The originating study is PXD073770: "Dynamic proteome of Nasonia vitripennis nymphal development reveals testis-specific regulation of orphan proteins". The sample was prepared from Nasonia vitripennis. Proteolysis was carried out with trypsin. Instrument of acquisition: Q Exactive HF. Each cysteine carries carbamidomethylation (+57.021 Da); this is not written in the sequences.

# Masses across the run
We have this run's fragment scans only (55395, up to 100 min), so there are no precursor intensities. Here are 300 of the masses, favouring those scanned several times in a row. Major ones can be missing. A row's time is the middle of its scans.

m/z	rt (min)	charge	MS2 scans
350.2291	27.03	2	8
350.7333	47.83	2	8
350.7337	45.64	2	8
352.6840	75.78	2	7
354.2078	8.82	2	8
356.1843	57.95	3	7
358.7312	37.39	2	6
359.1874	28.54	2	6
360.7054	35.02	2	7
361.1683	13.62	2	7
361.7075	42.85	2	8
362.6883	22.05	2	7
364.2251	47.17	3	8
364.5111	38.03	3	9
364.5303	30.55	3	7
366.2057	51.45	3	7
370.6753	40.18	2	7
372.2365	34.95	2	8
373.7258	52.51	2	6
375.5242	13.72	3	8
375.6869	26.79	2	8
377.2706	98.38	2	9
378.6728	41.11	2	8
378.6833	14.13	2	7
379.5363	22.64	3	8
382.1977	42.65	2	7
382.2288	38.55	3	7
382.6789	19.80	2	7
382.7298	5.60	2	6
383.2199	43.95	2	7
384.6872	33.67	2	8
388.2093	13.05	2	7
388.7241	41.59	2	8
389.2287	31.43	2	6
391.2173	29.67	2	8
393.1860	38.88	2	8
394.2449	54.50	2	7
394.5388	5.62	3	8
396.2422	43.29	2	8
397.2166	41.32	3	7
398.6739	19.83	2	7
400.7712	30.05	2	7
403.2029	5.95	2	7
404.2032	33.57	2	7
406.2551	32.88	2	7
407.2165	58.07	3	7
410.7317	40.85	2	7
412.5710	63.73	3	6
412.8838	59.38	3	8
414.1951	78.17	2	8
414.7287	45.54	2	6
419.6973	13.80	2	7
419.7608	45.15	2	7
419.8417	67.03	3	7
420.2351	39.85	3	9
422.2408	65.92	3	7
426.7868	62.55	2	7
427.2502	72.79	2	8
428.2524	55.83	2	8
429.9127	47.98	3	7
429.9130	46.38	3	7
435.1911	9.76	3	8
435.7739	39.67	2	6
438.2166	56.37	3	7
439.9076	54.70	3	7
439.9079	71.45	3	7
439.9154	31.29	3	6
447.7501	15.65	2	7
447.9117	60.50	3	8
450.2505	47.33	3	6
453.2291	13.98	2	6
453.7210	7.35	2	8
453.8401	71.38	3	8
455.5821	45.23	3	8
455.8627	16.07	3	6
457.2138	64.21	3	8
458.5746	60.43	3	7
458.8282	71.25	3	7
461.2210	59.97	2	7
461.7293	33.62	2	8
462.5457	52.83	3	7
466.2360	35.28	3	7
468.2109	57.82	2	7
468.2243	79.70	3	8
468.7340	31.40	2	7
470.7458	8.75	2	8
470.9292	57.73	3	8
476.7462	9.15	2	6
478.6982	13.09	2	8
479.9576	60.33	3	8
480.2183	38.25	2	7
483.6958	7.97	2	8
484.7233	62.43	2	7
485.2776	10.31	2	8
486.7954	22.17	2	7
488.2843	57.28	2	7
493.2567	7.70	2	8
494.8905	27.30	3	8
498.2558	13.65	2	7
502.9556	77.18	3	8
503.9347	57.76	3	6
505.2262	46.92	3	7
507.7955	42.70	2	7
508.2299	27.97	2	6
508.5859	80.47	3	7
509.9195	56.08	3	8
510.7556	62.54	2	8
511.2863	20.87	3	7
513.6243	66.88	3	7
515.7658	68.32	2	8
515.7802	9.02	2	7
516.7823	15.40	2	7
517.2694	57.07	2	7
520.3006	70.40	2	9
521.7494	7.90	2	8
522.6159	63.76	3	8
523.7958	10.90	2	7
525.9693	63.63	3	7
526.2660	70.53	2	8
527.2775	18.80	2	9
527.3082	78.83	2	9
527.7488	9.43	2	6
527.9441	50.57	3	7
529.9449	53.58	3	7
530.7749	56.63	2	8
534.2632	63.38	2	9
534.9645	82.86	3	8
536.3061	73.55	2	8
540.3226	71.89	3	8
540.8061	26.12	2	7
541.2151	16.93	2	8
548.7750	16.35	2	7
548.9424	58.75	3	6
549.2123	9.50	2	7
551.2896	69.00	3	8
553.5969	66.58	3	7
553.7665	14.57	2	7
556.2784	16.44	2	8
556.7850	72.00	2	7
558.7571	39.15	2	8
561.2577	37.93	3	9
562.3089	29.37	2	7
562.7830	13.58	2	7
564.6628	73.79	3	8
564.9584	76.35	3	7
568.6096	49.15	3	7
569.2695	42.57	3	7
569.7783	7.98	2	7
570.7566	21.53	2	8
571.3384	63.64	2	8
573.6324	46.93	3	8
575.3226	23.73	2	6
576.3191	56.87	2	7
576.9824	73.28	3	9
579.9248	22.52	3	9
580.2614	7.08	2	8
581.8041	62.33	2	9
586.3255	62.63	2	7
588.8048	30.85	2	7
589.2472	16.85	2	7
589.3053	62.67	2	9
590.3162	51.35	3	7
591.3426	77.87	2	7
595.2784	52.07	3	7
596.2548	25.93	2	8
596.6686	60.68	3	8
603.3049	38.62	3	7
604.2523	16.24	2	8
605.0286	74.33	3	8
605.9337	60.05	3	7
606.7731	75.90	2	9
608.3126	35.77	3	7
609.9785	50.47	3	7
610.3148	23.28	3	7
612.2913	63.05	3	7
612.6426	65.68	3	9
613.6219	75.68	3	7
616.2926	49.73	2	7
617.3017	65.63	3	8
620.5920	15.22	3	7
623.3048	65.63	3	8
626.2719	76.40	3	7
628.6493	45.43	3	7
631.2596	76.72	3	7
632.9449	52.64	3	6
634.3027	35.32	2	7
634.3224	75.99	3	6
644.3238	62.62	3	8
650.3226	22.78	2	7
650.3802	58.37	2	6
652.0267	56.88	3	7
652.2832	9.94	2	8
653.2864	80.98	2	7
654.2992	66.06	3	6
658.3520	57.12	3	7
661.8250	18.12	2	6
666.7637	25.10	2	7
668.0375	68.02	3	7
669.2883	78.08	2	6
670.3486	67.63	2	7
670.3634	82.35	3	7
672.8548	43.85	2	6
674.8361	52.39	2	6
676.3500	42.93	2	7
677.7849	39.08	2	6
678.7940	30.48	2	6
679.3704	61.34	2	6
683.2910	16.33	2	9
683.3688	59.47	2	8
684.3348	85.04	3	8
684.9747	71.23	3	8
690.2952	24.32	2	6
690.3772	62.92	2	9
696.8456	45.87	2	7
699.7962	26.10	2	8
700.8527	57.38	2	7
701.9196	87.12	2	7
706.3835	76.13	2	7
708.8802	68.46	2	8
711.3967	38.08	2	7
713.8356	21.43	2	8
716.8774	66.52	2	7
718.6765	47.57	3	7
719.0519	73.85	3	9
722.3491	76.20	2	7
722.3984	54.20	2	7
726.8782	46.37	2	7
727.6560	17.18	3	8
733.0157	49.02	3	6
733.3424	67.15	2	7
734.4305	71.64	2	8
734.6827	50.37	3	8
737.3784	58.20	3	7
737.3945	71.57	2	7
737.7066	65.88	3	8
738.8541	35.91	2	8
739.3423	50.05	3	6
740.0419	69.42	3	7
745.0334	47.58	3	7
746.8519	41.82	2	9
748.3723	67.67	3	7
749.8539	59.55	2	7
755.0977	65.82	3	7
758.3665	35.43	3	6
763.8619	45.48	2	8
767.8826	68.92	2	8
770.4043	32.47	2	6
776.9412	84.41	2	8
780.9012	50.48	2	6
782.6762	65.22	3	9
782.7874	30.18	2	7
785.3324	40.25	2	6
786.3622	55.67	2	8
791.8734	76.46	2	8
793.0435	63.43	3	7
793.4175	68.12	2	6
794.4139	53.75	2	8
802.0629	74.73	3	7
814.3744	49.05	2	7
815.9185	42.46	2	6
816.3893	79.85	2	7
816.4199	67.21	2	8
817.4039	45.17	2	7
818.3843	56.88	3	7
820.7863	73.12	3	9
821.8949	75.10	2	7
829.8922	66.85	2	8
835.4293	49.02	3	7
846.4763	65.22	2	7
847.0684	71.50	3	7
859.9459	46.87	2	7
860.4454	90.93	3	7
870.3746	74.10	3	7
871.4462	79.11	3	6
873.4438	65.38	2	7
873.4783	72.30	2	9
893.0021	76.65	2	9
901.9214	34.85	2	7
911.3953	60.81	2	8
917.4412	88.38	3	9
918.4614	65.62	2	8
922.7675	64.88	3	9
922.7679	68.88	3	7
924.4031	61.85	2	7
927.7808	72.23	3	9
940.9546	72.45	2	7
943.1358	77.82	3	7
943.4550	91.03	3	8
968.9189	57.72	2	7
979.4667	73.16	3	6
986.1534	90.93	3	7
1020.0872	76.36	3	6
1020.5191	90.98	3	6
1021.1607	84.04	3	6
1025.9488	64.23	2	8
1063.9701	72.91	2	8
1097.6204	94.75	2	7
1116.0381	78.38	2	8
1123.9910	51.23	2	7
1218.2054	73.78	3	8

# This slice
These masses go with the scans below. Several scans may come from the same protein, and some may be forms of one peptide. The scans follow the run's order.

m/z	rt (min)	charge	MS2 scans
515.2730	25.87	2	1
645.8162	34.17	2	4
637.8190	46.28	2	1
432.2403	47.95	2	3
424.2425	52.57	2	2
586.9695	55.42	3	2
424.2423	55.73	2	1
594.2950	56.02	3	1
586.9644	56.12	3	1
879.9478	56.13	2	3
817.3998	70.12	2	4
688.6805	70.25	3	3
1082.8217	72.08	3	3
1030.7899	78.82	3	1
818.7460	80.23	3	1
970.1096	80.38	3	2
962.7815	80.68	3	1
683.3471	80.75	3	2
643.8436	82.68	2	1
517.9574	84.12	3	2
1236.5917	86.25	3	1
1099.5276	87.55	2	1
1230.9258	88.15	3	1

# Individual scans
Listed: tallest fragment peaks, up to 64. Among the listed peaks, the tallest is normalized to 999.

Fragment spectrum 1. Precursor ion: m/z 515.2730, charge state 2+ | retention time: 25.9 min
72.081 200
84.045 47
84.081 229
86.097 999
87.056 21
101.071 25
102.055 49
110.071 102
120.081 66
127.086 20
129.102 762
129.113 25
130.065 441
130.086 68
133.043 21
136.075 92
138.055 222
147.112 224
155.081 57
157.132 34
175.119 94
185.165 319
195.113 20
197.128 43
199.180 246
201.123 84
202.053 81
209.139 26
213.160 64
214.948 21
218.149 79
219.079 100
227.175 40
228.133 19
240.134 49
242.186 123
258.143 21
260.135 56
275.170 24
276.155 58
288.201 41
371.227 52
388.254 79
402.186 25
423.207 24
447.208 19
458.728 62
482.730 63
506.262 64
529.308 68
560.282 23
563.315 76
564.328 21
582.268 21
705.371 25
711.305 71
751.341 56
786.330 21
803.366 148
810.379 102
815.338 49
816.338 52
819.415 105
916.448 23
Fragment assignments: immonium E-H2O 84.05, immonium K-NH3 84.08, immonium L/I 86.10, immonium N 87.06, immonium E 102.06, immonium H 110.07, immonium F 120.08, y1-H2O 129.10, y1-NH3 130.09, y1 147.11, a2 199.18, b2 227.18, y2-H2O 258.14, y2 276.16, y6++ 402.19, y7++ 458.73, precursor-H2O++ 506.26, y4 560.28, y6 803.37, y7 916.45
Possible peptides:
1. LLNEHFEK (0.99)

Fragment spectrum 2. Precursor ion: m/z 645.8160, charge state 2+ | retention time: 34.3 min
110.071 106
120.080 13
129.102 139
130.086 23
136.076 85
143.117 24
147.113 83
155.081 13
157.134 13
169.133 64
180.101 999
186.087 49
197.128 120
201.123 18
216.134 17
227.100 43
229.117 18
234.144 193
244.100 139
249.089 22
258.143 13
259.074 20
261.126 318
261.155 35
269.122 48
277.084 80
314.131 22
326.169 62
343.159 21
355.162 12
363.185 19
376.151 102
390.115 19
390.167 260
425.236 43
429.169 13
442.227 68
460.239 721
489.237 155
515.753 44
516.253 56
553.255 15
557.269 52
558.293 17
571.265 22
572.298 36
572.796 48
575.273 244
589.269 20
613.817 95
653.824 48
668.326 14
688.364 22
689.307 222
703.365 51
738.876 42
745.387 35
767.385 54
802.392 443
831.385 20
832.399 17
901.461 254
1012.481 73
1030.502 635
Fragment assignments: y1-H2O 129.10, y1-NH3 130.09, y1 147.11, b2-CH4SO 197.13, int. EV-CO 201.12, y2-H2O 216.13, int. PE 227.10, int. EV 229.12, y2 234.14, int. M(ox)E-CO 249.09, int. M(ox)E-H2O 259.07, b2 261.13, int. M(ox)E 277.08, int. PES 314.13, b3-CH4SO 326.17, int. IND 343.16, y3 363.19, int. M(ox)EV 376.15, b3 390.17, b4-CH4SO 425.24, y4-H2O 442.23, y4 460.24, b4 489.24, y9++ 515.75, y9++ M+1 516.25, y10-CH4SO++ 557.27, y10++ 589.27, precursor-CH4SO++ 613.82, y6 689.31, y7 802.39, b7 831.39, y8 901.46, y9 1030.50
Possible peptides:
1. LM(ox)EVINDPESK (0.99)

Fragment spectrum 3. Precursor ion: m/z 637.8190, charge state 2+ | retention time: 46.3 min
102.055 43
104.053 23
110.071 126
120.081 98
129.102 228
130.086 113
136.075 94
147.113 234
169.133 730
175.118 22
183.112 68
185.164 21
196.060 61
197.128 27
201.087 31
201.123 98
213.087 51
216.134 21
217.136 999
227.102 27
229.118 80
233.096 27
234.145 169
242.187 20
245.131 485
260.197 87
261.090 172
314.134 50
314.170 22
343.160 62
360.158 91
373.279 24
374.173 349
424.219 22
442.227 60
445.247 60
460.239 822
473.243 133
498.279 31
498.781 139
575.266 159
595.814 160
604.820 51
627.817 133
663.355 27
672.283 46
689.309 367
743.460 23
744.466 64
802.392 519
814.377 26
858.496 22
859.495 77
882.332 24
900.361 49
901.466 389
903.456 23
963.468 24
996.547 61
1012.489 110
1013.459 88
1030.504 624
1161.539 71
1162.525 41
Against scan 2, the neutral mass is about 15.99 Da lighter. Recurring here: that scan's y1, y2, y4, y6, y7, y8 and y9. Shifted by that mass: that scan's b2 to 245.13, b3 to 374.17, b4 to 473.24.
Fragment assignments: immonium E 102.06, immonium M 104.05, y1-H2O 129.10, y1-NH3 130.09, y1 147.11, int. EV-CO 201.12, int. DP 213.09, y2-H2O 216.13, a2 217.14, int. PE 227.10, int. EV 229.12, int. ME-CO 233.10, y2 234.15, b2 245.13, int. ME 261.09, int. PES 314.13, int. IND 343.16, int. MEV 360.16, b3 374.17, y4-H2O 442.23, a4 445.25, y4 460.24, b4 473.24, y5 575.27, y6-NH3 672.28, y6 689.31, y7 802.39, y8 901.47, y9-H2O 1012.49, y9 1030.50, y10 1161.54
Possible peptides:
1. LMEVINDPESK (0.99)

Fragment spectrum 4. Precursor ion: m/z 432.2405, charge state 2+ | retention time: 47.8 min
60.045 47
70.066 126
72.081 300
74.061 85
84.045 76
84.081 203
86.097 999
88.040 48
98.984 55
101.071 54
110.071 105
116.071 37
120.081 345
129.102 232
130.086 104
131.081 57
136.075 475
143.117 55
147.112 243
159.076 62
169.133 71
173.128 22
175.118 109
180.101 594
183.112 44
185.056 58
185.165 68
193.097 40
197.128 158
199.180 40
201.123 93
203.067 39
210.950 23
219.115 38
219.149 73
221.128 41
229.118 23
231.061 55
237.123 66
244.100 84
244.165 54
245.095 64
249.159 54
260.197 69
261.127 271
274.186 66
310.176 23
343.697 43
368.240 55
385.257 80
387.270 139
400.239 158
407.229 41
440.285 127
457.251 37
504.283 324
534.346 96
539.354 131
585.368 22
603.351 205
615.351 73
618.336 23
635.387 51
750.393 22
Fragment assignments: immonium P 70.07, immonium V 72.08, immonium K-NH3 84.08, immonium L/I 86.10, y1-H2O 129.10, y1-NH3 130.09, y1 147.11, b2-CH4SO 197.13, y2 260.20, b2 261.13, precursor-CH4SO++ 400.24, y3 407.23, y4-CH4SO 440.29, b4 457.25, y4 504.28, y5-CH4SO 539.35, y5 603.35, y6 750.39
Possible peptides:
1. LM(ox)VPM(ox)LK (0.99)

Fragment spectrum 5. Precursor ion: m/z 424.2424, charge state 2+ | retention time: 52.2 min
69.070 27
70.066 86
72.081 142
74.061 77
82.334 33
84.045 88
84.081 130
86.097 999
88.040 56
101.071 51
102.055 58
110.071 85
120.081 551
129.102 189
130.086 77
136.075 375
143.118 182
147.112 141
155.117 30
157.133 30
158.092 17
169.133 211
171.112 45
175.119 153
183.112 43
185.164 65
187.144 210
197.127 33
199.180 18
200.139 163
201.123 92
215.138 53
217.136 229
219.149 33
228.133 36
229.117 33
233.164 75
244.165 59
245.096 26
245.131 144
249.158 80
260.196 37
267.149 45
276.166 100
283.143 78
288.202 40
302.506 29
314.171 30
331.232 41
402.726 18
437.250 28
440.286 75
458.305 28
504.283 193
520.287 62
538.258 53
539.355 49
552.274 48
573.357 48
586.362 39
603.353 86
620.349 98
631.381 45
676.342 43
Relative to scan 4, this peptide measures about 16.00 Da lighter. Shared peaks include that scan's y1, y2, y4 and y5. Moved by the same mass: scan 4's b2 to 245.13.
Fragment assignments: immonium P 70.07, immonium V 72.08, immonium K-NH3 84.08, immonium L/I 86.10, y1-H2O 129.10, y1-NH3 130.09, y1 147.11, a2 217.14, b2 245.13, y2 260.20, y4-CH4SO 440.29, y4 504.28, y5-CH4SO 539.36, y5 603.35
Possible peptides:
1. LMVPM(ox)LK (0.95)

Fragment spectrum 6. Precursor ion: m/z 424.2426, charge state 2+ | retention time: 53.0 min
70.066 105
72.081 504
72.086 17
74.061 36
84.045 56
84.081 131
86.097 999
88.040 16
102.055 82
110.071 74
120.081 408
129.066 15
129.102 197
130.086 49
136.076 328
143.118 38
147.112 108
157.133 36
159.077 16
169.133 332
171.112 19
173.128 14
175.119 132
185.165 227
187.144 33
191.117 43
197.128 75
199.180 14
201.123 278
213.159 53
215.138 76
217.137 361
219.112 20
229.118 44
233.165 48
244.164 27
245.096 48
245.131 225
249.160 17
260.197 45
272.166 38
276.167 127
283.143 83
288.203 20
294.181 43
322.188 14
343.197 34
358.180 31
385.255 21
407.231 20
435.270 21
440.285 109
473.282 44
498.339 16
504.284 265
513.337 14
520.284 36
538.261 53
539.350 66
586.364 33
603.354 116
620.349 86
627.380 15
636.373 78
The same precursor as scan 5. Recurring here: that scan's b2, y1, y2, y4 and y5.
Fragment assignments: immonium P 70.07, immonium V 72.08, immonium K-NH3 84.08, immonium L/I 86.10, y1-H2O 129.10, y1-NH3 130.09, y1 147.11, int. VP-CO 169.13, int. VP 197.13, a2 217.14, int. PM(ox) 245.10, b2 245.13, y2 260.20, int. PM(ox)L 358.18, y3 407.23, y4-CH4SO 440.29, y4 504.28, y5-CH4SO 539.35, y5 603.35
Possible peptides:
1. LMVPM(ox)LK (0.99)

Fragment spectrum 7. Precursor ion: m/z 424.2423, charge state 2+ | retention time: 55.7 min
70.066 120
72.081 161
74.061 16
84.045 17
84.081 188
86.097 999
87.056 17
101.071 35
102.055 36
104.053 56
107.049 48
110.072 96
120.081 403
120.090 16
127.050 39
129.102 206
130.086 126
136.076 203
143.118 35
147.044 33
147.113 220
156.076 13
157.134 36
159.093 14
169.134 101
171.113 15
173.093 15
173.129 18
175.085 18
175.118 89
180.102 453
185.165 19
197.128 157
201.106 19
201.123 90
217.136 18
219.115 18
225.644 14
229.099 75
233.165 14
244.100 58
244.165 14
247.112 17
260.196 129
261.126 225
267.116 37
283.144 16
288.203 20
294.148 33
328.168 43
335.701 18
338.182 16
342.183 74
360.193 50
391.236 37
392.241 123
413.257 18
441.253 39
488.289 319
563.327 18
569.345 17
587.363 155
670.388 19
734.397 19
Against scan 4, the neutral mass is about 16.00 Da lighter. Recurring here: that scan's b2, y1 and y2. Shifted by that mass: that scan's y3 to 391.24, y4 to 488.29, y5 to 587.36, y6 to 734.40.
Fragment assignments: immonium P 70.07, immonium V 72.08, immonium K-NH3 84.08, immonium L/I 86.10, immonium M 104.05, y1-H2O 129.10, y1-NH3 130.09, y1 147.11, b2-CH4SO 197.13, int. PM-CO 201.11, int. M(ox)V-CO 219.12, int. PM 229.10, int. M(ox)V 247.11, y2 260.20, b2 261.13, int. VPM 328.17, b3-H2O 342.18, b3 360.19, y3 391.24, precursor-CH4SO++ 392.24, int. VPML 441.25, y4 488.29, y5 587.36, y6 734.40
Possible peptides:
1. LM(ox)VPMLK (0.99)

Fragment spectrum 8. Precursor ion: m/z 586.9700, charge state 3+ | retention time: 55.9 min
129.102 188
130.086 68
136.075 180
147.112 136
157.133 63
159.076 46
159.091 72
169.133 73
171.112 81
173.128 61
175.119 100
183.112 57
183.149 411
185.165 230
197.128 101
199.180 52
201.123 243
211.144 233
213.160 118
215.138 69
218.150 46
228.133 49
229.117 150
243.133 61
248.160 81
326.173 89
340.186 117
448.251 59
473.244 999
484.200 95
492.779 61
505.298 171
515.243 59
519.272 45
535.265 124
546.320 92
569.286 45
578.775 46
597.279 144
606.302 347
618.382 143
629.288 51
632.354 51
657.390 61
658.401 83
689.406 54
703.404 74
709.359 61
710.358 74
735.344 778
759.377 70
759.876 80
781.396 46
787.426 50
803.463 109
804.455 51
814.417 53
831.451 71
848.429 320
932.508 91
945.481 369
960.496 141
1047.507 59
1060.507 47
Fragment assignments: y1-H2O 129.10, y1-NH3 130.09, y1 147.11, b2 159.08, y4-NH3++ 201.12, y2 248.16, y5 505.30, b5 515.24, y6 618.38, b6 629.29, y8 803.46, y9 932.51
Possible peptides:
1. ASENLNPTENAISAVTK (0.90)
Likely interfering peptide: LDPLEACISR, 2+, precursor 587.30. Ions: y1 175.12, b2 229.12, b3 326.17, y4 535.27, y5 606.30, y6 735.34, y7 848.43, y8 945.48, y9 1060.51

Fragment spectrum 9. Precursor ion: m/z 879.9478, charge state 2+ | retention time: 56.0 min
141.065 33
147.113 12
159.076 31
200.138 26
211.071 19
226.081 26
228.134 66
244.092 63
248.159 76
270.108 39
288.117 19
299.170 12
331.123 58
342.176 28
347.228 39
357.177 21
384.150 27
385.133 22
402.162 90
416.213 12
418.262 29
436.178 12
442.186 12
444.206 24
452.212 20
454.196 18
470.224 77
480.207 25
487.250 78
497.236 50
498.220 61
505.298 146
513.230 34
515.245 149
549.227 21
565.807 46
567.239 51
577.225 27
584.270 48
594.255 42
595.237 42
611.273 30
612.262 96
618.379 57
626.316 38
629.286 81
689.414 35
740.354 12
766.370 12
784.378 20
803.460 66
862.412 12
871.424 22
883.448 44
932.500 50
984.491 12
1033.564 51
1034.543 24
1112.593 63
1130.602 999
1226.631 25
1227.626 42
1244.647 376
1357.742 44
Same neutral mass as scan 8, in a different charge state and at about the same time. Recurring here: scan 8's b5, b6, y1, y2, y5, y6, y8 and y9.
Fragment assignments: b2-H2O 141.07, y1 147.11, b2 159.08, int. NL-CO 200.14, int. EN-H2O 226.08, int. NL 228.13, int. EN 244.09, y2 248.16, b3-H2O 270.11, b3 288.12, int. NAI 299.17, int. SEN 331.12, int. NLN 342.18, y3 347.23, int. ENL 357.18, b4-H2O 384.15, b4-NH3 385.13, b4 402.16, y4 418.26, int. SENL 444.21, a5 487.25, b5-H2O 497.24, b5-NH3 498.22, y5 505.30, int. PTENA 513.23, b5 515.25, y11++ 565.81, b6-H2O 611.27, b6-NH3 612.26, y6 618.38, int. PTENAI 626.32, b6 629.29, y7 689.41, y8 803.46, precursor-NH3++ 871.42, y9 932.50, y10 1033.56, y11-H2O 1112.59, y11 1130.60, y12-H2O 1226.63, y12-NH3 1227.63, y12 1244.65, y13 1357.74
Possible peptides:
1. ASENLNPTENAISAVTK (0.99)

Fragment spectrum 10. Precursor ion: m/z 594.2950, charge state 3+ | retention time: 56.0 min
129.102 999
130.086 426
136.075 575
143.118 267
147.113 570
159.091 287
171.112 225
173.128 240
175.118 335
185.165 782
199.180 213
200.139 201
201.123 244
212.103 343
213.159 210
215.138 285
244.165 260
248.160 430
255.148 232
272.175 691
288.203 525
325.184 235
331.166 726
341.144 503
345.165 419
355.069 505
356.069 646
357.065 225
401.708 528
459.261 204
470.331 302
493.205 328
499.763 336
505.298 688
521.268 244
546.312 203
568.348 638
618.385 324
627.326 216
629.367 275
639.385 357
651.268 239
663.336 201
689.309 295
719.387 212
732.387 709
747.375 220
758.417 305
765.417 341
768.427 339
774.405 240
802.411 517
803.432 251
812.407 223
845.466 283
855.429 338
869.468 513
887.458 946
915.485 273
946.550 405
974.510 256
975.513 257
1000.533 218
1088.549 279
Fragment assignments: y1-H2O 129.10, y1-NH3 130.09, y1 147.11, y4-NH3++ 201.12, y2 248.16, y5 505.30, y6 618.39, y14++ 747.38, y16++ 855.43
Possible peptides:
1. ASENLNPTENAISAVTK with a sodium ion in place of a proton (+21.982 Da); the site is not settled (0.40)

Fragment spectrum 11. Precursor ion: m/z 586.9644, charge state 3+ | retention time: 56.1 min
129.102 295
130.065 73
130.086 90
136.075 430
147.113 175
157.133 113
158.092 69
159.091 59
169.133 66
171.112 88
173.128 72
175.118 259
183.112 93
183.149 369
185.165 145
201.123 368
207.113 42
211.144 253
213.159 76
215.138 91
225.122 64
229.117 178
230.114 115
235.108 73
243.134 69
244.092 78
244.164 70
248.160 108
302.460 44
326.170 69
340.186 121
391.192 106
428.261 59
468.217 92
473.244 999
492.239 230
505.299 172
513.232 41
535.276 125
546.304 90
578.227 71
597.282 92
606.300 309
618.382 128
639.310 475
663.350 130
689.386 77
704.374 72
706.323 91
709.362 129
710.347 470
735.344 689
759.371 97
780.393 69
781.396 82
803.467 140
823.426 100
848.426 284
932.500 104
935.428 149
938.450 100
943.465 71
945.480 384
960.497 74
Same neutral mass as scan 9, in a different charge state and at about the same time. The peaks in common include that scan's y1, y2, y5, y6, y8 and y9.
Fragment assignments: y1-H2O 129.10, y1-NH3 130.09, y1 147.11, y4-NH3++ 201.12, y2 248.16, y5 505.30, y6 618.38, y8 803.47, y9 932.50
Possible peptides:
1. ASENLNPTENAISAVTK (0.90)
Likely interfering peptide: LDPLEACISR, 2+, precursor 587.30. Ions: y1 175.12, b2 229.12, b3 326.17, y5 606.30, y6 735.34, y7 848.43, y8 945.48

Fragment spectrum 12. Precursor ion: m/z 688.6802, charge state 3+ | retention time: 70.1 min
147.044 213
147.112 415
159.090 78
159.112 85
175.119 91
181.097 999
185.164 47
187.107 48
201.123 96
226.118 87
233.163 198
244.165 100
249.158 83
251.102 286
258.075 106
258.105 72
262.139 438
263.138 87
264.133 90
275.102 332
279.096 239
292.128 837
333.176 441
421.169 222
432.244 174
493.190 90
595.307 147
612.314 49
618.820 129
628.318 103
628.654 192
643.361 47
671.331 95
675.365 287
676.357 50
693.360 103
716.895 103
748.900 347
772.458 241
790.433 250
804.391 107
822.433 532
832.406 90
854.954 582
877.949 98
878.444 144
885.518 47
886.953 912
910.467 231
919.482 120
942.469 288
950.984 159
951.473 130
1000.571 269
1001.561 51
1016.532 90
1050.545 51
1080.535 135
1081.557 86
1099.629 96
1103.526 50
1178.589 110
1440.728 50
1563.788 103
Fragment assignments: y1 147.11, y2 262.14, int. YV 263.14, a2 264.13, b2-NH3 275.10, b2 292.13, y3 333.18, b3 421.17, y4 432.24, y5 595.31, y10++ 618.82, y11-CH4SO++ 643.36, b10++ 671.33, y11++ 675.37, y12-CH4SO++ 716.90, y12++ 748.90, y13-CH4SO++ 790.43, y13++ 822.43, y14-CH4SO++ 854.95, y14-H2O++ 877.95, y14-NH3++ 878.44, y14++ 886.95, y8-CH4SO 919.48, y15-NH3++ 942.47, y15++ 950.98, y9-CH4SO 1016.53, y9 1080.54
Possible peptides:
1. YQEFFLRPM(ox)IQYVADK (0.99)
Likely interfering peptide: DYVDISVAVATPK, 2+, precursor 689.37. Ions: y2 244.17, b2 279.10, b4 493.19, y8 772.46, y10 1000.57, y11 1099.63

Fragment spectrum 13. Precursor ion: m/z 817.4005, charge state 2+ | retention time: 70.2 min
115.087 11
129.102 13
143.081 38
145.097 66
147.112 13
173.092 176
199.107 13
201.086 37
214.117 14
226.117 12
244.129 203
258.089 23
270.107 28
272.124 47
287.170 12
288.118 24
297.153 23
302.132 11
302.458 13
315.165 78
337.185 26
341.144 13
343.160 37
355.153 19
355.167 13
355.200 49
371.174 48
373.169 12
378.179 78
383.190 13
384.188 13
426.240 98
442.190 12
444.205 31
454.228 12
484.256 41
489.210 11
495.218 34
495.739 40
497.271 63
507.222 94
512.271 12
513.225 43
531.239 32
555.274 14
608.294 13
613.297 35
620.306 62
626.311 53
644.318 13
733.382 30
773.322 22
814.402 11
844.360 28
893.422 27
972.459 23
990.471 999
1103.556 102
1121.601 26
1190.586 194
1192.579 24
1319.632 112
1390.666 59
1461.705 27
Fragment assignments: int. AA-CO 115.09, y1-H2O 129.10, int. AA 143.08, a2 145.10, y1 147.11, b2 173.09, int. AE 201.09, int. AAA 214.12, b3-H2O 226.12, b3 244.13, int. PC 258.09, int. AES-H2O 270.11, int. AAE 272.12, a4 287.17, int. AES 288.12, b4-H2O 297.15, b4 315.17, int. AAAE 343.16, int. LPC 371.17, y3 378.18, b5 444.21, int. LPCL 484.26, y4-H2O 489.21, y8++ 495.74, y4 507.22, b6-H2O 513.23, b6 531.24, int. PCLLE 613.30, y5 620.31, b7-H2O 626.31, b7 644.32, y6 733.38, y7 893.42, y8-H2O 972.46, y8 990.47, y9 1103.56, y10 1190.59, y11 1319.63, y12 1390.67, y13 1461.71
Possible peptides:
1. TAAAESLPCLLECAK (0.99)

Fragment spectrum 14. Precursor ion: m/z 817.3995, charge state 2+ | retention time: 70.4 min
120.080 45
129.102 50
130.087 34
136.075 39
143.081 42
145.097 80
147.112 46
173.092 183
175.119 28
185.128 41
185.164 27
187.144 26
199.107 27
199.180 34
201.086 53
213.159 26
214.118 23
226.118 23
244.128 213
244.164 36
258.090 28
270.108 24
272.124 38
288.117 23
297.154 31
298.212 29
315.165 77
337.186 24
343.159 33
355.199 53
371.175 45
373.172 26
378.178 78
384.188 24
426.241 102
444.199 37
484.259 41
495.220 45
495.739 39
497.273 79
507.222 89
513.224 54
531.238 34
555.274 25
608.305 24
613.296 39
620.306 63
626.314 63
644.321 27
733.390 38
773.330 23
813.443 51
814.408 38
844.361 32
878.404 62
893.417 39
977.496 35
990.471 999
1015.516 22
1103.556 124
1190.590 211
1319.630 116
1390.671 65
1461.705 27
The same precursor as scan 13 and at about the same time. Recurring here: that scan's y7, y8, y8++, y9, y10, y11, y12 and y13.
Fragment assignments: y1-H2O 129.10, y1-NH3 130.09, int. AA 143.08, a2 145.10, y1 147.11, b2 173.09, int. AE 201.09, int. AAA 214.12, b3-H2O 226.12, b3 244.13, int. PC 258.09, int. AES-H2O 270.11, int. AAE 272.12, int. AES 288.12, b4-H2O 297.15, b4 315.17, int. AAAE 343.16, int. LPC 371.18, y3 378.18, int. LPCL 484.26, y8++ 495.74, y4 507.22, b6-H2O 513.22, b6 531.24, int. PCLLE 613.30, y5 620.31, b7-H2O 626.31, b7 644.32, y6 733.39, int. PCLLEC 773.33, y7 893.42, y8 990.47, y9 1103.56, y10 1190.59, y11 1319.63, y12 1390.67, y13 1461.71
Possible peptides:
1. TAAAESLPCLLECAK (0.99)

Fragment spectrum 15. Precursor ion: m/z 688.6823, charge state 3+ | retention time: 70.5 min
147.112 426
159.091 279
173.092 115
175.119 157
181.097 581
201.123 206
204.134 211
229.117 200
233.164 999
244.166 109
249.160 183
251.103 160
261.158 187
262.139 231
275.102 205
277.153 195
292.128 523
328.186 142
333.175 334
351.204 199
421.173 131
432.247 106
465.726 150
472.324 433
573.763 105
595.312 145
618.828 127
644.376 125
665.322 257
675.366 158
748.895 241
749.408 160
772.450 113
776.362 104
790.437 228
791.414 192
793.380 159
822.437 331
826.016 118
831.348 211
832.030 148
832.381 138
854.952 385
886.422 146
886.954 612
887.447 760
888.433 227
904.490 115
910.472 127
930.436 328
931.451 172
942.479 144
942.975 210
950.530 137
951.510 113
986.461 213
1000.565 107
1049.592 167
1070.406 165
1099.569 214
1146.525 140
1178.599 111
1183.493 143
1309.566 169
Same precursor as scan 12 and at about the same time. The peaks in common include that scan's y3, y4, y5, y10++, y11++, y12++, y13++ and y14++.
Fragment assignments: y1 147.11, y2 262.14, b2-NH3 275.10, b2 292.13, y3 333.18, b3 421.17, y4 432.25, y5 595.31, y10++ 618.83, y11++ 675.37, y12++ 748.90, y13-CH4SO++ 790.44, y13++ 822.44, y14-CH4SO++ 854.95, y14++ 886.95, y15-NH3++ 942.48, y15-NH3++ M+1 942.98
Possible peptides:
1. YQEFFLRPM(ox)IQYVADK (0.99)

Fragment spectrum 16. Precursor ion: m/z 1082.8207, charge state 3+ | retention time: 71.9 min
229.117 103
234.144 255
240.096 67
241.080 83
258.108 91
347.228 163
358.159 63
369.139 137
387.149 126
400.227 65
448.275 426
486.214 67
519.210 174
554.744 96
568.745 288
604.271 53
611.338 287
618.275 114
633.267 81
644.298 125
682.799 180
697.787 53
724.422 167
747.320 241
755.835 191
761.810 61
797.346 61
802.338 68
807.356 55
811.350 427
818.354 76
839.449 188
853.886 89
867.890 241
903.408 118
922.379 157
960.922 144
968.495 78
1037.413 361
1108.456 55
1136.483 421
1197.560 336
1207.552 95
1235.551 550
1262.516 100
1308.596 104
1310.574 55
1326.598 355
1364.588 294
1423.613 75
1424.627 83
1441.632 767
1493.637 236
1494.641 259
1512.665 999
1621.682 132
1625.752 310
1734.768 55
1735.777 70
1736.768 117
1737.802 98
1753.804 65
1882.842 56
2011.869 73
Fragment assignments: int. VE 229.12, y2 234.14, int. EQ-H2O 240.10, int. EQ 258.11, y3 347.23, int. VEE 358.16, int. EEQ-H2O 369.14, int. EEQ 387.15, b3 400.23, y4 448.28, int. VEEQ 486.21, b8++ 519.21, b9++ 568.75, y5 611.34, b10++ 618.28, b5 644.30, b11++ 682.80, y6 724.42, b12++ 747.32, b13-H2O++ 802.34, b6 807.36, b13++ 811.35, y7 839.45, b14++ 867.89, b15++ 903.41, b7 922.38, b16++ 960.92, y8 968.50, b8 1037.41, b9 1136.48, y10 1197.56, a10 1207.55, b10 1235.55, y11-H2O 1308.60, y11 1326.60, b11 1364.59, y12-H2O 1423.61, y12-H2O M+1 1424.63, y12 1441.63, b12 1493.64, y13-H2O 1494.64, y13 1512.67, b13 1621.68, y14 1625.75, b14 1734.77, b14 M+1 1735.78, y15-NH3 1736.77, y15 1753.80, y16 1882.84
Possible peptides:
1. RKDEDYDDVVEEQLADEDNEDLYTLSK (0.99)

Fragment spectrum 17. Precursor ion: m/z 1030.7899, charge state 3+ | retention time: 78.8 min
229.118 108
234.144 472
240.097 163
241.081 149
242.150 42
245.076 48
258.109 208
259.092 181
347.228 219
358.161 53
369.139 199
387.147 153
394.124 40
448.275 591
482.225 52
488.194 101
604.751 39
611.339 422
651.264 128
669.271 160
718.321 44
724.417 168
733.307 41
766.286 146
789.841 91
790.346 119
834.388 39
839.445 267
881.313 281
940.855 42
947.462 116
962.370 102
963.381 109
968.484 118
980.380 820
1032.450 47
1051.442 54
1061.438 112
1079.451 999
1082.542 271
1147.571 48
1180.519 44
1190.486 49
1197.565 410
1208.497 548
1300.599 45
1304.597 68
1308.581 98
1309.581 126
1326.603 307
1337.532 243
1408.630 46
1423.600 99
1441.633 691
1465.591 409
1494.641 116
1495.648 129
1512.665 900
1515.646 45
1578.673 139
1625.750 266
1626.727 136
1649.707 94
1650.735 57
Against scan 16, the neutral mass is about 156.09 Da lighter. The peaks in common include scan 16's y6, y7, y8, y10, y11, y12, y13 and y14. Moved by the same mass: that scan's b5 to 488.19 (b4 here), b6 to 651.26 (b5 here), b7 to 766.29 (b6 here), b8 to 881.31 (b7 here), b9 to 980.38 (b8 here).
Fragment assignments: int. VE 229.12, y2 234.14, int. EQ-H2O 240.10, int. EE-H2O 241.08, int. QL 242.15, int. DE 245.08, int. EQ 258.11, int. EE 259.09, y3 347.23, int. VEE 358.16, int. DYD 394.12, y4 448.28, b4 488.19, b10++ 604.75, y5 611.34, b5 651.26, b11++ 669.27, y6 724.42, b12++ 733.31, b6 766.29, b13++ 789.84, b13++ M+1 790.35, y7 839.45, b7 881.31, b8-H2O 962.37, b8-H2O M+1 963.38, y8 968.48, b8 980.38, b9-H2O 1061.44, b9 1079.45, y9 1082.54, b10-H2O 1190.49, y10 1197.57, b10 1208.50, y11-H2O 1308.58, y11-NH3 1309.58, y11 1326.60, b11 1337.53, y12 1441.63, b12 1465.59, y13-H2O 1494.64, y13-NH3 1495.65, y13 1512.67, b13 1578.67, y14 1625.75, b14 1649.71
Possible peptides:
1. KDEDYDDVVEEQLADEDNEDLYTLSK (0.99)

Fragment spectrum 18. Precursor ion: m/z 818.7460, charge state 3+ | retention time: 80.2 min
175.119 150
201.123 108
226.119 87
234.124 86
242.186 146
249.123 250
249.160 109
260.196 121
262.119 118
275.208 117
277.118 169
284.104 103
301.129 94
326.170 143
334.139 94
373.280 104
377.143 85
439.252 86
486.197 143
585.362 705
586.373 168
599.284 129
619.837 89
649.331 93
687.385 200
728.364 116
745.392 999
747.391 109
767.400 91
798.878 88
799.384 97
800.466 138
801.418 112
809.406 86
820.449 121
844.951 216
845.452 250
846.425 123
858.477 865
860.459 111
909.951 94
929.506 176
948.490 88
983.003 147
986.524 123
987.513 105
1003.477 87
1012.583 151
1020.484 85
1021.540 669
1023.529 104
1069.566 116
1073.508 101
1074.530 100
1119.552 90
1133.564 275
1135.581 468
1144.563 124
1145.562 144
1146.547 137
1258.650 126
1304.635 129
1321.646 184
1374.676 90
Fragment assignments: int. PQ 226.12, b2 242.19, y2 260.20, int. WN 301.13, int. PDL 326.17, y3 373.28, int. PDLL 439.25, y5 585.36, b6 687.39, y6-NH3 728.36, y6 745.39, b13++ 798.88, b13++ M+1 799.38, b7 800.47, b14-H2O++ 846.43, y7 858.48, b8 929.51, b9 986.52, y8 1021.54, b10-CH4SO 1069.57, b10 1133.56, y9 1135.58, b19-H2O++ 1145.56, y10-NH3 1304.64, y10 1321.65
Possible peptides:
1. IKGPQYLEGM(ox)WNYICPDLLK (0.99)

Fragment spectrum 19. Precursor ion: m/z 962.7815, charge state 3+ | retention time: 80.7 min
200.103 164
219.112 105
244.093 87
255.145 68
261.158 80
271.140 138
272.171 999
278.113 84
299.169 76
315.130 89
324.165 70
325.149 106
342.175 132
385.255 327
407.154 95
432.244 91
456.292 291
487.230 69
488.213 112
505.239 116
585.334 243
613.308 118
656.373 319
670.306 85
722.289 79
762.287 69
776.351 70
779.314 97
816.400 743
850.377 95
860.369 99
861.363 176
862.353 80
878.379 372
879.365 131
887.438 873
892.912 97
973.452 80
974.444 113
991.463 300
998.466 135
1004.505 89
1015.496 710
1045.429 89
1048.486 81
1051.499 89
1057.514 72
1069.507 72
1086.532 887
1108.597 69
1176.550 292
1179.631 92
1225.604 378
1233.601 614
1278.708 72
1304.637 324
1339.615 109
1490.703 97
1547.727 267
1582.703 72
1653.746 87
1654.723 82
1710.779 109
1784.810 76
Fragment assignments: b2 200.10, int. AF 219.11, int. GGE 244.09, y2-NH3 255.15, b3 271.14, y2 272.17, int. YGG 278.11, int. LGQ 299.17, int. GGEA 315.13, b4-H2O 324.17, b4-NH3 325.15, b4 342.18, y3 385.26, int. YGGE 407.15, y4 456.29, b5-H2O 487.23, b5-NH3 488.21, b5 505.24, y5 585.33, y6 656.37, b7 722.29, b8-NH3 762.29, b8 779.31, y7 816.40, b9-H2O 860.37, b9 878.38, y8 887.44, b10-H2O 973.45, b10-NH3 974.44, b10 991.46, y9-NH3 998.47, y9 1015.50, b11 1048.49, y10-NH3 1069.51, y10 1086.53, b12 1176.55, y11 1233.60, y12 1304.64, b13 1339.62, y14 1490.70, y15 1547.73, b16 1582.70, y16 1710.78
Possible peptides:
1. QAAAYGCGVLGQYGGEAFAQACAEALPR (0.99)

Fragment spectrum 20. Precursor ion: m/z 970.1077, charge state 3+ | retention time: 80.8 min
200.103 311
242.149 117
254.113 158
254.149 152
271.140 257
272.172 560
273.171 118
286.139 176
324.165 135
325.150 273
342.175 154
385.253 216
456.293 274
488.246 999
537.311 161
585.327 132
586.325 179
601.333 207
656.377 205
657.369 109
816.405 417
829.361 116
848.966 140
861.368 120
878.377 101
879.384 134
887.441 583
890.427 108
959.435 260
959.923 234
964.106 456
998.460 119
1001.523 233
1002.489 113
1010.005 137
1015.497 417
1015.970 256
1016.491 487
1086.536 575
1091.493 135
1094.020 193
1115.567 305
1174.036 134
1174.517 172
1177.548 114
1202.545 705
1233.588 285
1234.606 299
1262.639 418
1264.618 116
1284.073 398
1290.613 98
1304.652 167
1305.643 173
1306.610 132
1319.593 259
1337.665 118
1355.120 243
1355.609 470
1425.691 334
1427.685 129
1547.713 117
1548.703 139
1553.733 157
Compared with scan 19, this peptide measures about 21.98 Da heavier. Recurring here: scan 19's y5, y6, y7, y8, y9, y10, y11 and y12.
Fragment assignments: b2 200.10, b3-NH3 254.11, b3 271.14, y2 272.17, b4-H2O 324.17, b4-NH3 325.15, b4 342.18, y3 385.25, y4 456.29, y5 585.33, y6 656.38, y7 816.41, b9-NH3 861.37, b9 878.38, y8 887.44, y18++ 959.44, precursor-H2O+++ 964.11, y9-NH3 998.46, y9 1015.50, y19++ 1015.97, y10 1086.54, y21++ 1094.02, y22++ 1174.04, y23++ 1202.55, y11 1233.59, y24++ 1284.07, y12 1304.65, y25++ 1319.59, y26++ 1355.12
Possible peptides:
1. QAAAYGCGVLGQYGGEAFAQACAEALPR + a sodium ion in place of a proton (+21.982 Da) (site open) (0.90)

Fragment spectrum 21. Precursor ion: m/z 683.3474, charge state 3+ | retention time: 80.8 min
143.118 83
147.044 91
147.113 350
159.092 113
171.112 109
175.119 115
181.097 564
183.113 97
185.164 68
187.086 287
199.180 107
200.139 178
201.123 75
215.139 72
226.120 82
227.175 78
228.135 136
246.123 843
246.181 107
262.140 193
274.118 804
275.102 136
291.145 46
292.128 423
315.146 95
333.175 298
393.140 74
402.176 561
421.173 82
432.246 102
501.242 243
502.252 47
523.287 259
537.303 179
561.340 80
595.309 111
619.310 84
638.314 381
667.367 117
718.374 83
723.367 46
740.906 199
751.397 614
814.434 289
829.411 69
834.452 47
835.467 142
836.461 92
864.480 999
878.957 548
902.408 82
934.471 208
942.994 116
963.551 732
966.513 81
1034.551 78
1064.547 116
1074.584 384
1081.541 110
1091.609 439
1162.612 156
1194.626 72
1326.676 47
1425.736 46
Compared with scan 12, this peptide measures about 16.00 Da lighter. Recurring here: that scan's b2, b3, y1, y2, y3, y4 and y5. Moved by the same mass, divided by the ion's charge: that scan's y9 to 1064.55, y11++ to 667.37, y12++ to 740.91, y13++ to 814.43, y14++ to 878.96.
Fragment assignments: y1 147.11, y2 262.14, b2-H2O 274.12, b2-NH3 275.10, b2 292.13, y3 333.18, b3 421.17, y4 432.25, y5 595.31, y11++ 667.37, b11-H2O++ 718.37, y6 723.37, y12++ 740.91, y13++ 814.43, y7 836.46, y14++ 878.96, y15-NH3++ 934.47, y15++ 942.99, y9 1064.55, b8 1081.54
Possible peptides:
1. YQEFFLRPMIQYVADK (0.99)

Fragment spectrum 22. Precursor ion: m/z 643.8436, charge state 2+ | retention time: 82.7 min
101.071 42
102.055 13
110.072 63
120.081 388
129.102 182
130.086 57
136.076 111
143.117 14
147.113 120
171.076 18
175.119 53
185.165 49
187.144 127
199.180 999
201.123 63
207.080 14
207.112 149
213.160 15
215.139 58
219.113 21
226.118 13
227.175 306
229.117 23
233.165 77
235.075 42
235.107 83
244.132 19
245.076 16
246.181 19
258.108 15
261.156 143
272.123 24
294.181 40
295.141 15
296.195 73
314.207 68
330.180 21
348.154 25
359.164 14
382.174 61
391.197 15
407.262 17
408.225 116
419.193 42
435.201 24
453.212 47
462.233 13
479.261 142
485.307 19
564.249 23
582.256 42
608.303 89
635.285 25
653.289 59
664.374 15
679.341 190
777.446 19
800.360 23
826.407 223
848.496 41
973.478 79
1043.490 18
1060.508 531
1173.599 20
Fragment assignments: immonium E 102.06, immonium F 120.08, y1-H2O 129.10, y1-NH3 130.09, y1 147.11, a2 199.18, int. IS 201.12, int. SF-CO 207.11, int. FA 219.11, b2 227.18, int. SF 235.11, y2-NH3 244.13, y2 261.16, int. AEA 272.12, b3-H2O 296.20, b3 314.21, int. FAE 348.15, int. SFF 382.17, y3-NH3 391.20, y3 408.23, int. FAEA 419.19, int. SFFA 453.21, y4-NH3 462.23, y4 479.26, y5 608.30, y6 679.34, y7 826.41, y8 973.48, y9-NH3 1043.49, y9 1060.51, y10 1173.60
Possible peptides:
1. LISFFAEAFNK (0.99)

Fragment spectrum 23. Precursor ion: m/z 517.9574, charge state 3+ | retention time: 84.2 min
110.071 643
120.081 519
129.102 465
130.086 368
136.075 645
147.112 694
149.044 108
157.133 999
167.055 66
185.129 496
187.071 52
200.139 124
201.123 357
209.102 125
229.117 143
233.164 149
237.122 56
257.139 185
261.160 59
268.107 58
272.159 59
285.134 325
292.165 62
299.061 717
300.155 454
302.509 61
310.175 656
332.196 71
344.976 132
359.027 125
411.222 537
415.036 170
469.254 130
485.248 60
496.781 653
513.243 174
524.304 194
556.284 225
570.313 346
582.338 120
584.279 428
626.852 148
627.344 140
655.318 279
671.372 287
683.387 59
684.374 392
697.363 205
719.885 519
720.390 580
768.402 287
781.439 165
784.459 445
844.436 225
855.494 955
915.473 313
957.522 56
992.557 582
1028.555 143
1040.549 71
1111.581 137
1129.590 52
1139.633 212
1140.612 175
Fragment assignments: immonium H 110.07, immonium F 120.08, y1-H2O 129.10, y1-NH3 130.09, immonium Y 136.08, y1 147.11, a2 157.13, b2 185.13, int. AD 187.07, int. DI-CO 201.12, int. HA 209.10, int. DI 229.12, int. IF-CO 233.16, int. FH-CO 257.14, int. IF 261.16, a3 272.16, int. FH 285.13, y2-H2O 292.17, b3 300.16, y2 310.18, int. ALF 332.20, y3 411.22, int. IFHA 469.25, y8++ 496.78, int. DIFH 513.24, y4 524.30, y9++ 570.31, y10++ 626.85, y5 671.37, y11++ 684.37, b6 697.36, y12++ 719.89, y12++ M+1 720.39, b7 768.40, y6 784.46, y7 855.49, y8 992.56, b9 1028.56, y9 1139.63
Possible peptides:
1. IADIFHALFITYK (0.99)

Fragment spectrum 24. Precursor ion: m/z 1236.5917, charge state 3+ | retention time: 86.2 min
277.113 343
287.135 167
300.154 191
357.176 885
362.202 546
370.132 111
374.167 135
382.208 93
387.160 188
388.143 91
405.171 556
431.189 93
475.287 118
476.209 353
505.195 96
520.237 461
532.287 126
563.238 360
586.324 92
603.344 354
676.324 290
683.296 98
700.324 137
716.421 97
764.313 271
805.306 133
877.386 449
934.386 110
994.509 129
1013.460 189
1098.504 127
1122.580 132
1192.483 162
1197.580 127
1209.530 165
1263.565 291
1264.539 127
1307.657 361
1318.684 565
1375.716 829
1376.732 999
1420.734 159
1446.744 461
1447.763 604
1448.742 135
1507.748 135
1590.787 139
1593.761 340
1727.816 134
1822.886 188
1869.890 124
Fragment assignments: y3 277.11, int. SAQ 287.14, int. SAQS 374.17, y4-H2O 387.16, y4-NH3 388.14, y4 405.17, y5 476.21, y6 563.24, y7 676.32, b6-NH3 683.30, b6 700.32, b8 934.39, y10 1013.46, b10-NH3 1192.48, y12 1197.58, y18 1869.89
Possible peptides:
1. QIQSNESM(ox)FQACIAVLSSEQQLALHEALSAQSGN at M+2 (0.90)

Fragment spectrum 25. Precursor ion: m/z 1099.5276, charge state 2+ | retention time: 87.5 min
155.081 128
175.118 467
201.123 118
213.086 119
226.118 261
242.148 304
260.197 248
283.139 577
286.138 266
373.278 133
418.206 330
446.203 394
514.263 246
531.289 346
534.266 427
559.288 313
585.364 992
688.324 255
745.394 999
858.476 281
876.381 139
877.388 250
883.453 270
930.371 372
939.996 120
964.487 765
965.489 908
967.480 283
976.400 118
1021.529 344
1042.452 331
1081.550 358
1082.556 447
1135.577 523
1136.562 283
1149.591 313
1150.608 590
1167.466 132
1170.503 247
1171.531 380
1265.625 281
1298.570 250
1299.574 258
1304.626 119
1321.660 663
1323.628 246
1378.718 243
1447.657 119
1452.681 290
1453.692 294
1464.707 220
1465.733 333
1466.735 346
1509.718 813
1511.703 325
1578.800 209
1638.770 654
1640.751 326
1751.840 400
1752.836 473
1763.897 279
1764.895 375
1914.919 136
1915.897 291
Fragment assignments: b2 155.08, y2 260.20, b3 283.14, y3 373.28, a4 418.21, b4 446.20, a5 531.29, b5 559.29, y5 585.36, b6 688.32, y6 745.39, y7 858.48, b8 876.38, b8 M+1 877.39, y8 1021.53, y9 1135.58, y10-NH3 1304.63, y10 1321.66, b12 1452.68, b12 M+1 1453.69, y12 1509.72, y13 1638.77, y14 1751.84, y14 M+1 1752.84, y15 1914.92
Possible peptides:
1. GPQYLEGMWNYICPDLLK at M+1 (0.99)

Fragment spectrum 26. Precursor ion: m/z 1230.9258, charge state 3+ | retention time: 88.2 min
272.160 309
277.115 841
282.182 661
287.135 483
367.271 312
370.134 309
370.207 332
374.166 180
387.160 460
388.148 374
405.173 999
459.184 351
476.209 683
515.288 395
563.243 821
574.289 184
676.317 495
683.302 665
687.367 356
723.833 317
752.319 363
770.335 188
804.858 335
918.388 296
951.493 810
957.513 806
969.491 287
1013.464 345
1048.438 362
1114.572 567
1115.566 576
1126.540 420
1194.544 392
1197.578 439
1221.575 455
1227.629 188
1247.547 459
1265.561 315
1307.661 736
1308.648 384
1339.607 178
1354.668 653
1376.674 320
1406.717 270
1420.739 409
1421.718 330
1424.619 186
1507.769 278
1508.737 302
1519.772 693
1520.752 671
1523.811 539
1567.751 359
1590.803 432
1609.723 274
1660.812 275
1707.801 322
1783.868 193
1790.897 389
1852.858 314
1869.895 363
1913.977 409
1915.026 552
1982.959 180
Fragment assignments: int. ALS 272.16, y3 277.12, int. SAQ 287.14, b3 370.21, int. SAQS 374.17, y4-H2O 387.16, y4-NH3 388.15, y4 405.17, y5-NH3 459.18, y5 476.21, y6 563.24, y7 676.32, b6-NH3 683.30, b7-NH3 770.34, b8 918.39, y10 1013.46, b9-NH3 1048.44, y11 1126.54, y12 1197.58, b11-NH3 1247.55, y14-H2O 1420.74, y14-NH3 1421.72, b12 1424.62, y31++ 1660.81, b15 1707.80, y18-NH3 1852.86, y18 1869.90, y19 1982.96
Possible peptides:
1. QIQSNESMFQACIAVLSSEQQLALHEALSAQSGN at M+1 (0.90)

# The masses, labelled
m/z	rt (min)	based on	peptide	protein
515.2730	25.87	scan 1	LLNEHFEK	TOG domain-containing protein (A0A7M7G908)
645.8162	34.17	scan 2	LM(ox)EVINDPESK	TOG domain-containing protein (A0A7M7G908)
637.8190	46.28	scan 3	LMEVINDPESK	TOG domain-containing protein (A0A7M7G908)
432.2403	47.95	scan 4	LM(ox)VPM(ox)LK	TOG domain-containing protein (A0A7M7G908)
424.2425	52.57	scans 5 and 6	LMVPM(ox)LK	TOG domain-containing protein (A0A7M7G908)
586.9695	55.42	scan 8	ASENLNPTENAISAVTK	TOG domain-containing protein (A0A7M7G908)
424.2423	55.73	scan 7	LM(ox)VPMLK	TOG domain-containing protein (A0A7M7G908)
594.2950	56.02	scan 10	ASENLNPTENAISAVTK plus a sodium ion in place of a proton (+21.982 Da), site not determined (only a guess)	TOG domain-containing protein (A0A7M7G908), if the peptide is right
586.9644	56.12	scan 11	ASENLNPTENAISAVTK	TOG domain-containing protein (A0A7M7G908)
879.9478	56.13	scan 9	ASENLNPTENAISAVTK	TOG domain-containing protein (A0A7M7G908)
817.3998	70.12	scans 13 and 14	TAAAESLPCLLECAK	TOG domain-containing protein (A0A7M7G908)
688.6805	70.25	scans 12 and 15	YQEFFLRPM(ox)IQYVADK	TOG domain-containing protein (A0A7M7G908)
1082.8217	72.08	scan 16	RKDEDYDDVVEEQLADEDNEDLYTLSK	TOG domain-containing protein (A0A7M7G908)
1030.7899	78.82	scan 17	KDEDYDDVVEEQLADEDNEDLYTLSK	TOG domain-containing protein (A0A7M7G908)
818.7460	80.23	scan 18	IKGPQYLEGM(ox)WNYICPDLLK	TOG domain-containing protein (A0A7M7G908)
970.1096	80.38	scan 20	QAAAYGCGVLGQYGGEAFAQACAEALPR, carrying a sodium ion in place of a proton (+21.982 Da) at an undetermined site	TOG domain-containing protein (A0A7M7G908)
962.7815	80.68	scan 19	QAAAYGCGVLGQYGGEAFAQACAEALPR	TOG domain-containing protein (A0A7M7G908)
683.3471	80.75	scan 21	YQEFFLRPMIQYVADK	TOG domain-containing protein (A0A7M7G908)
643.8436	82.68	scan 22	LISFFAEAFNK	TOG domain-containing protein (A0A7M7G908)
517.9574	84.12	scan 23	IADIFHALFITYK	TOG domain-containing protein (A0A7M7G908)
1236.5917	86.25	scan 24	QIQSNESM(ox)FQACIAVLSSEQQLALHEALSAQSGN at M+2	TOG domain-containing protein (A0A7M7G908)
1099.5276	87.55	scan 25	GPQYLEGMWNYICPDLLK at M+1	TOG domain-containing protein (A0A7M7G908)
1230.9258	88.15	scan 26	QIQSNESMFQACIAVLSSEQQLALHEALSAQSGN at M+1	TOG domain-containing protein (A0A7M7G908)

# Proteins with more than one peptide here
- Scans 1, 2, 3, 4, 5, 6, 7, 8, 9, 11, 12, 13, 14, 15, 16, 17, 18, 19, 20, 21, 22, 23, 24, 25 and 26: 14 peptides of TOG domain-containing protein (100114314, A0A7M7G908). These scans cover residues 702-708, 717-751, 796-803, 811-850, 898-913, 919-974, 1034-1044 and 1063-1096 of its 1096 residues. Scan 10 may belong here too.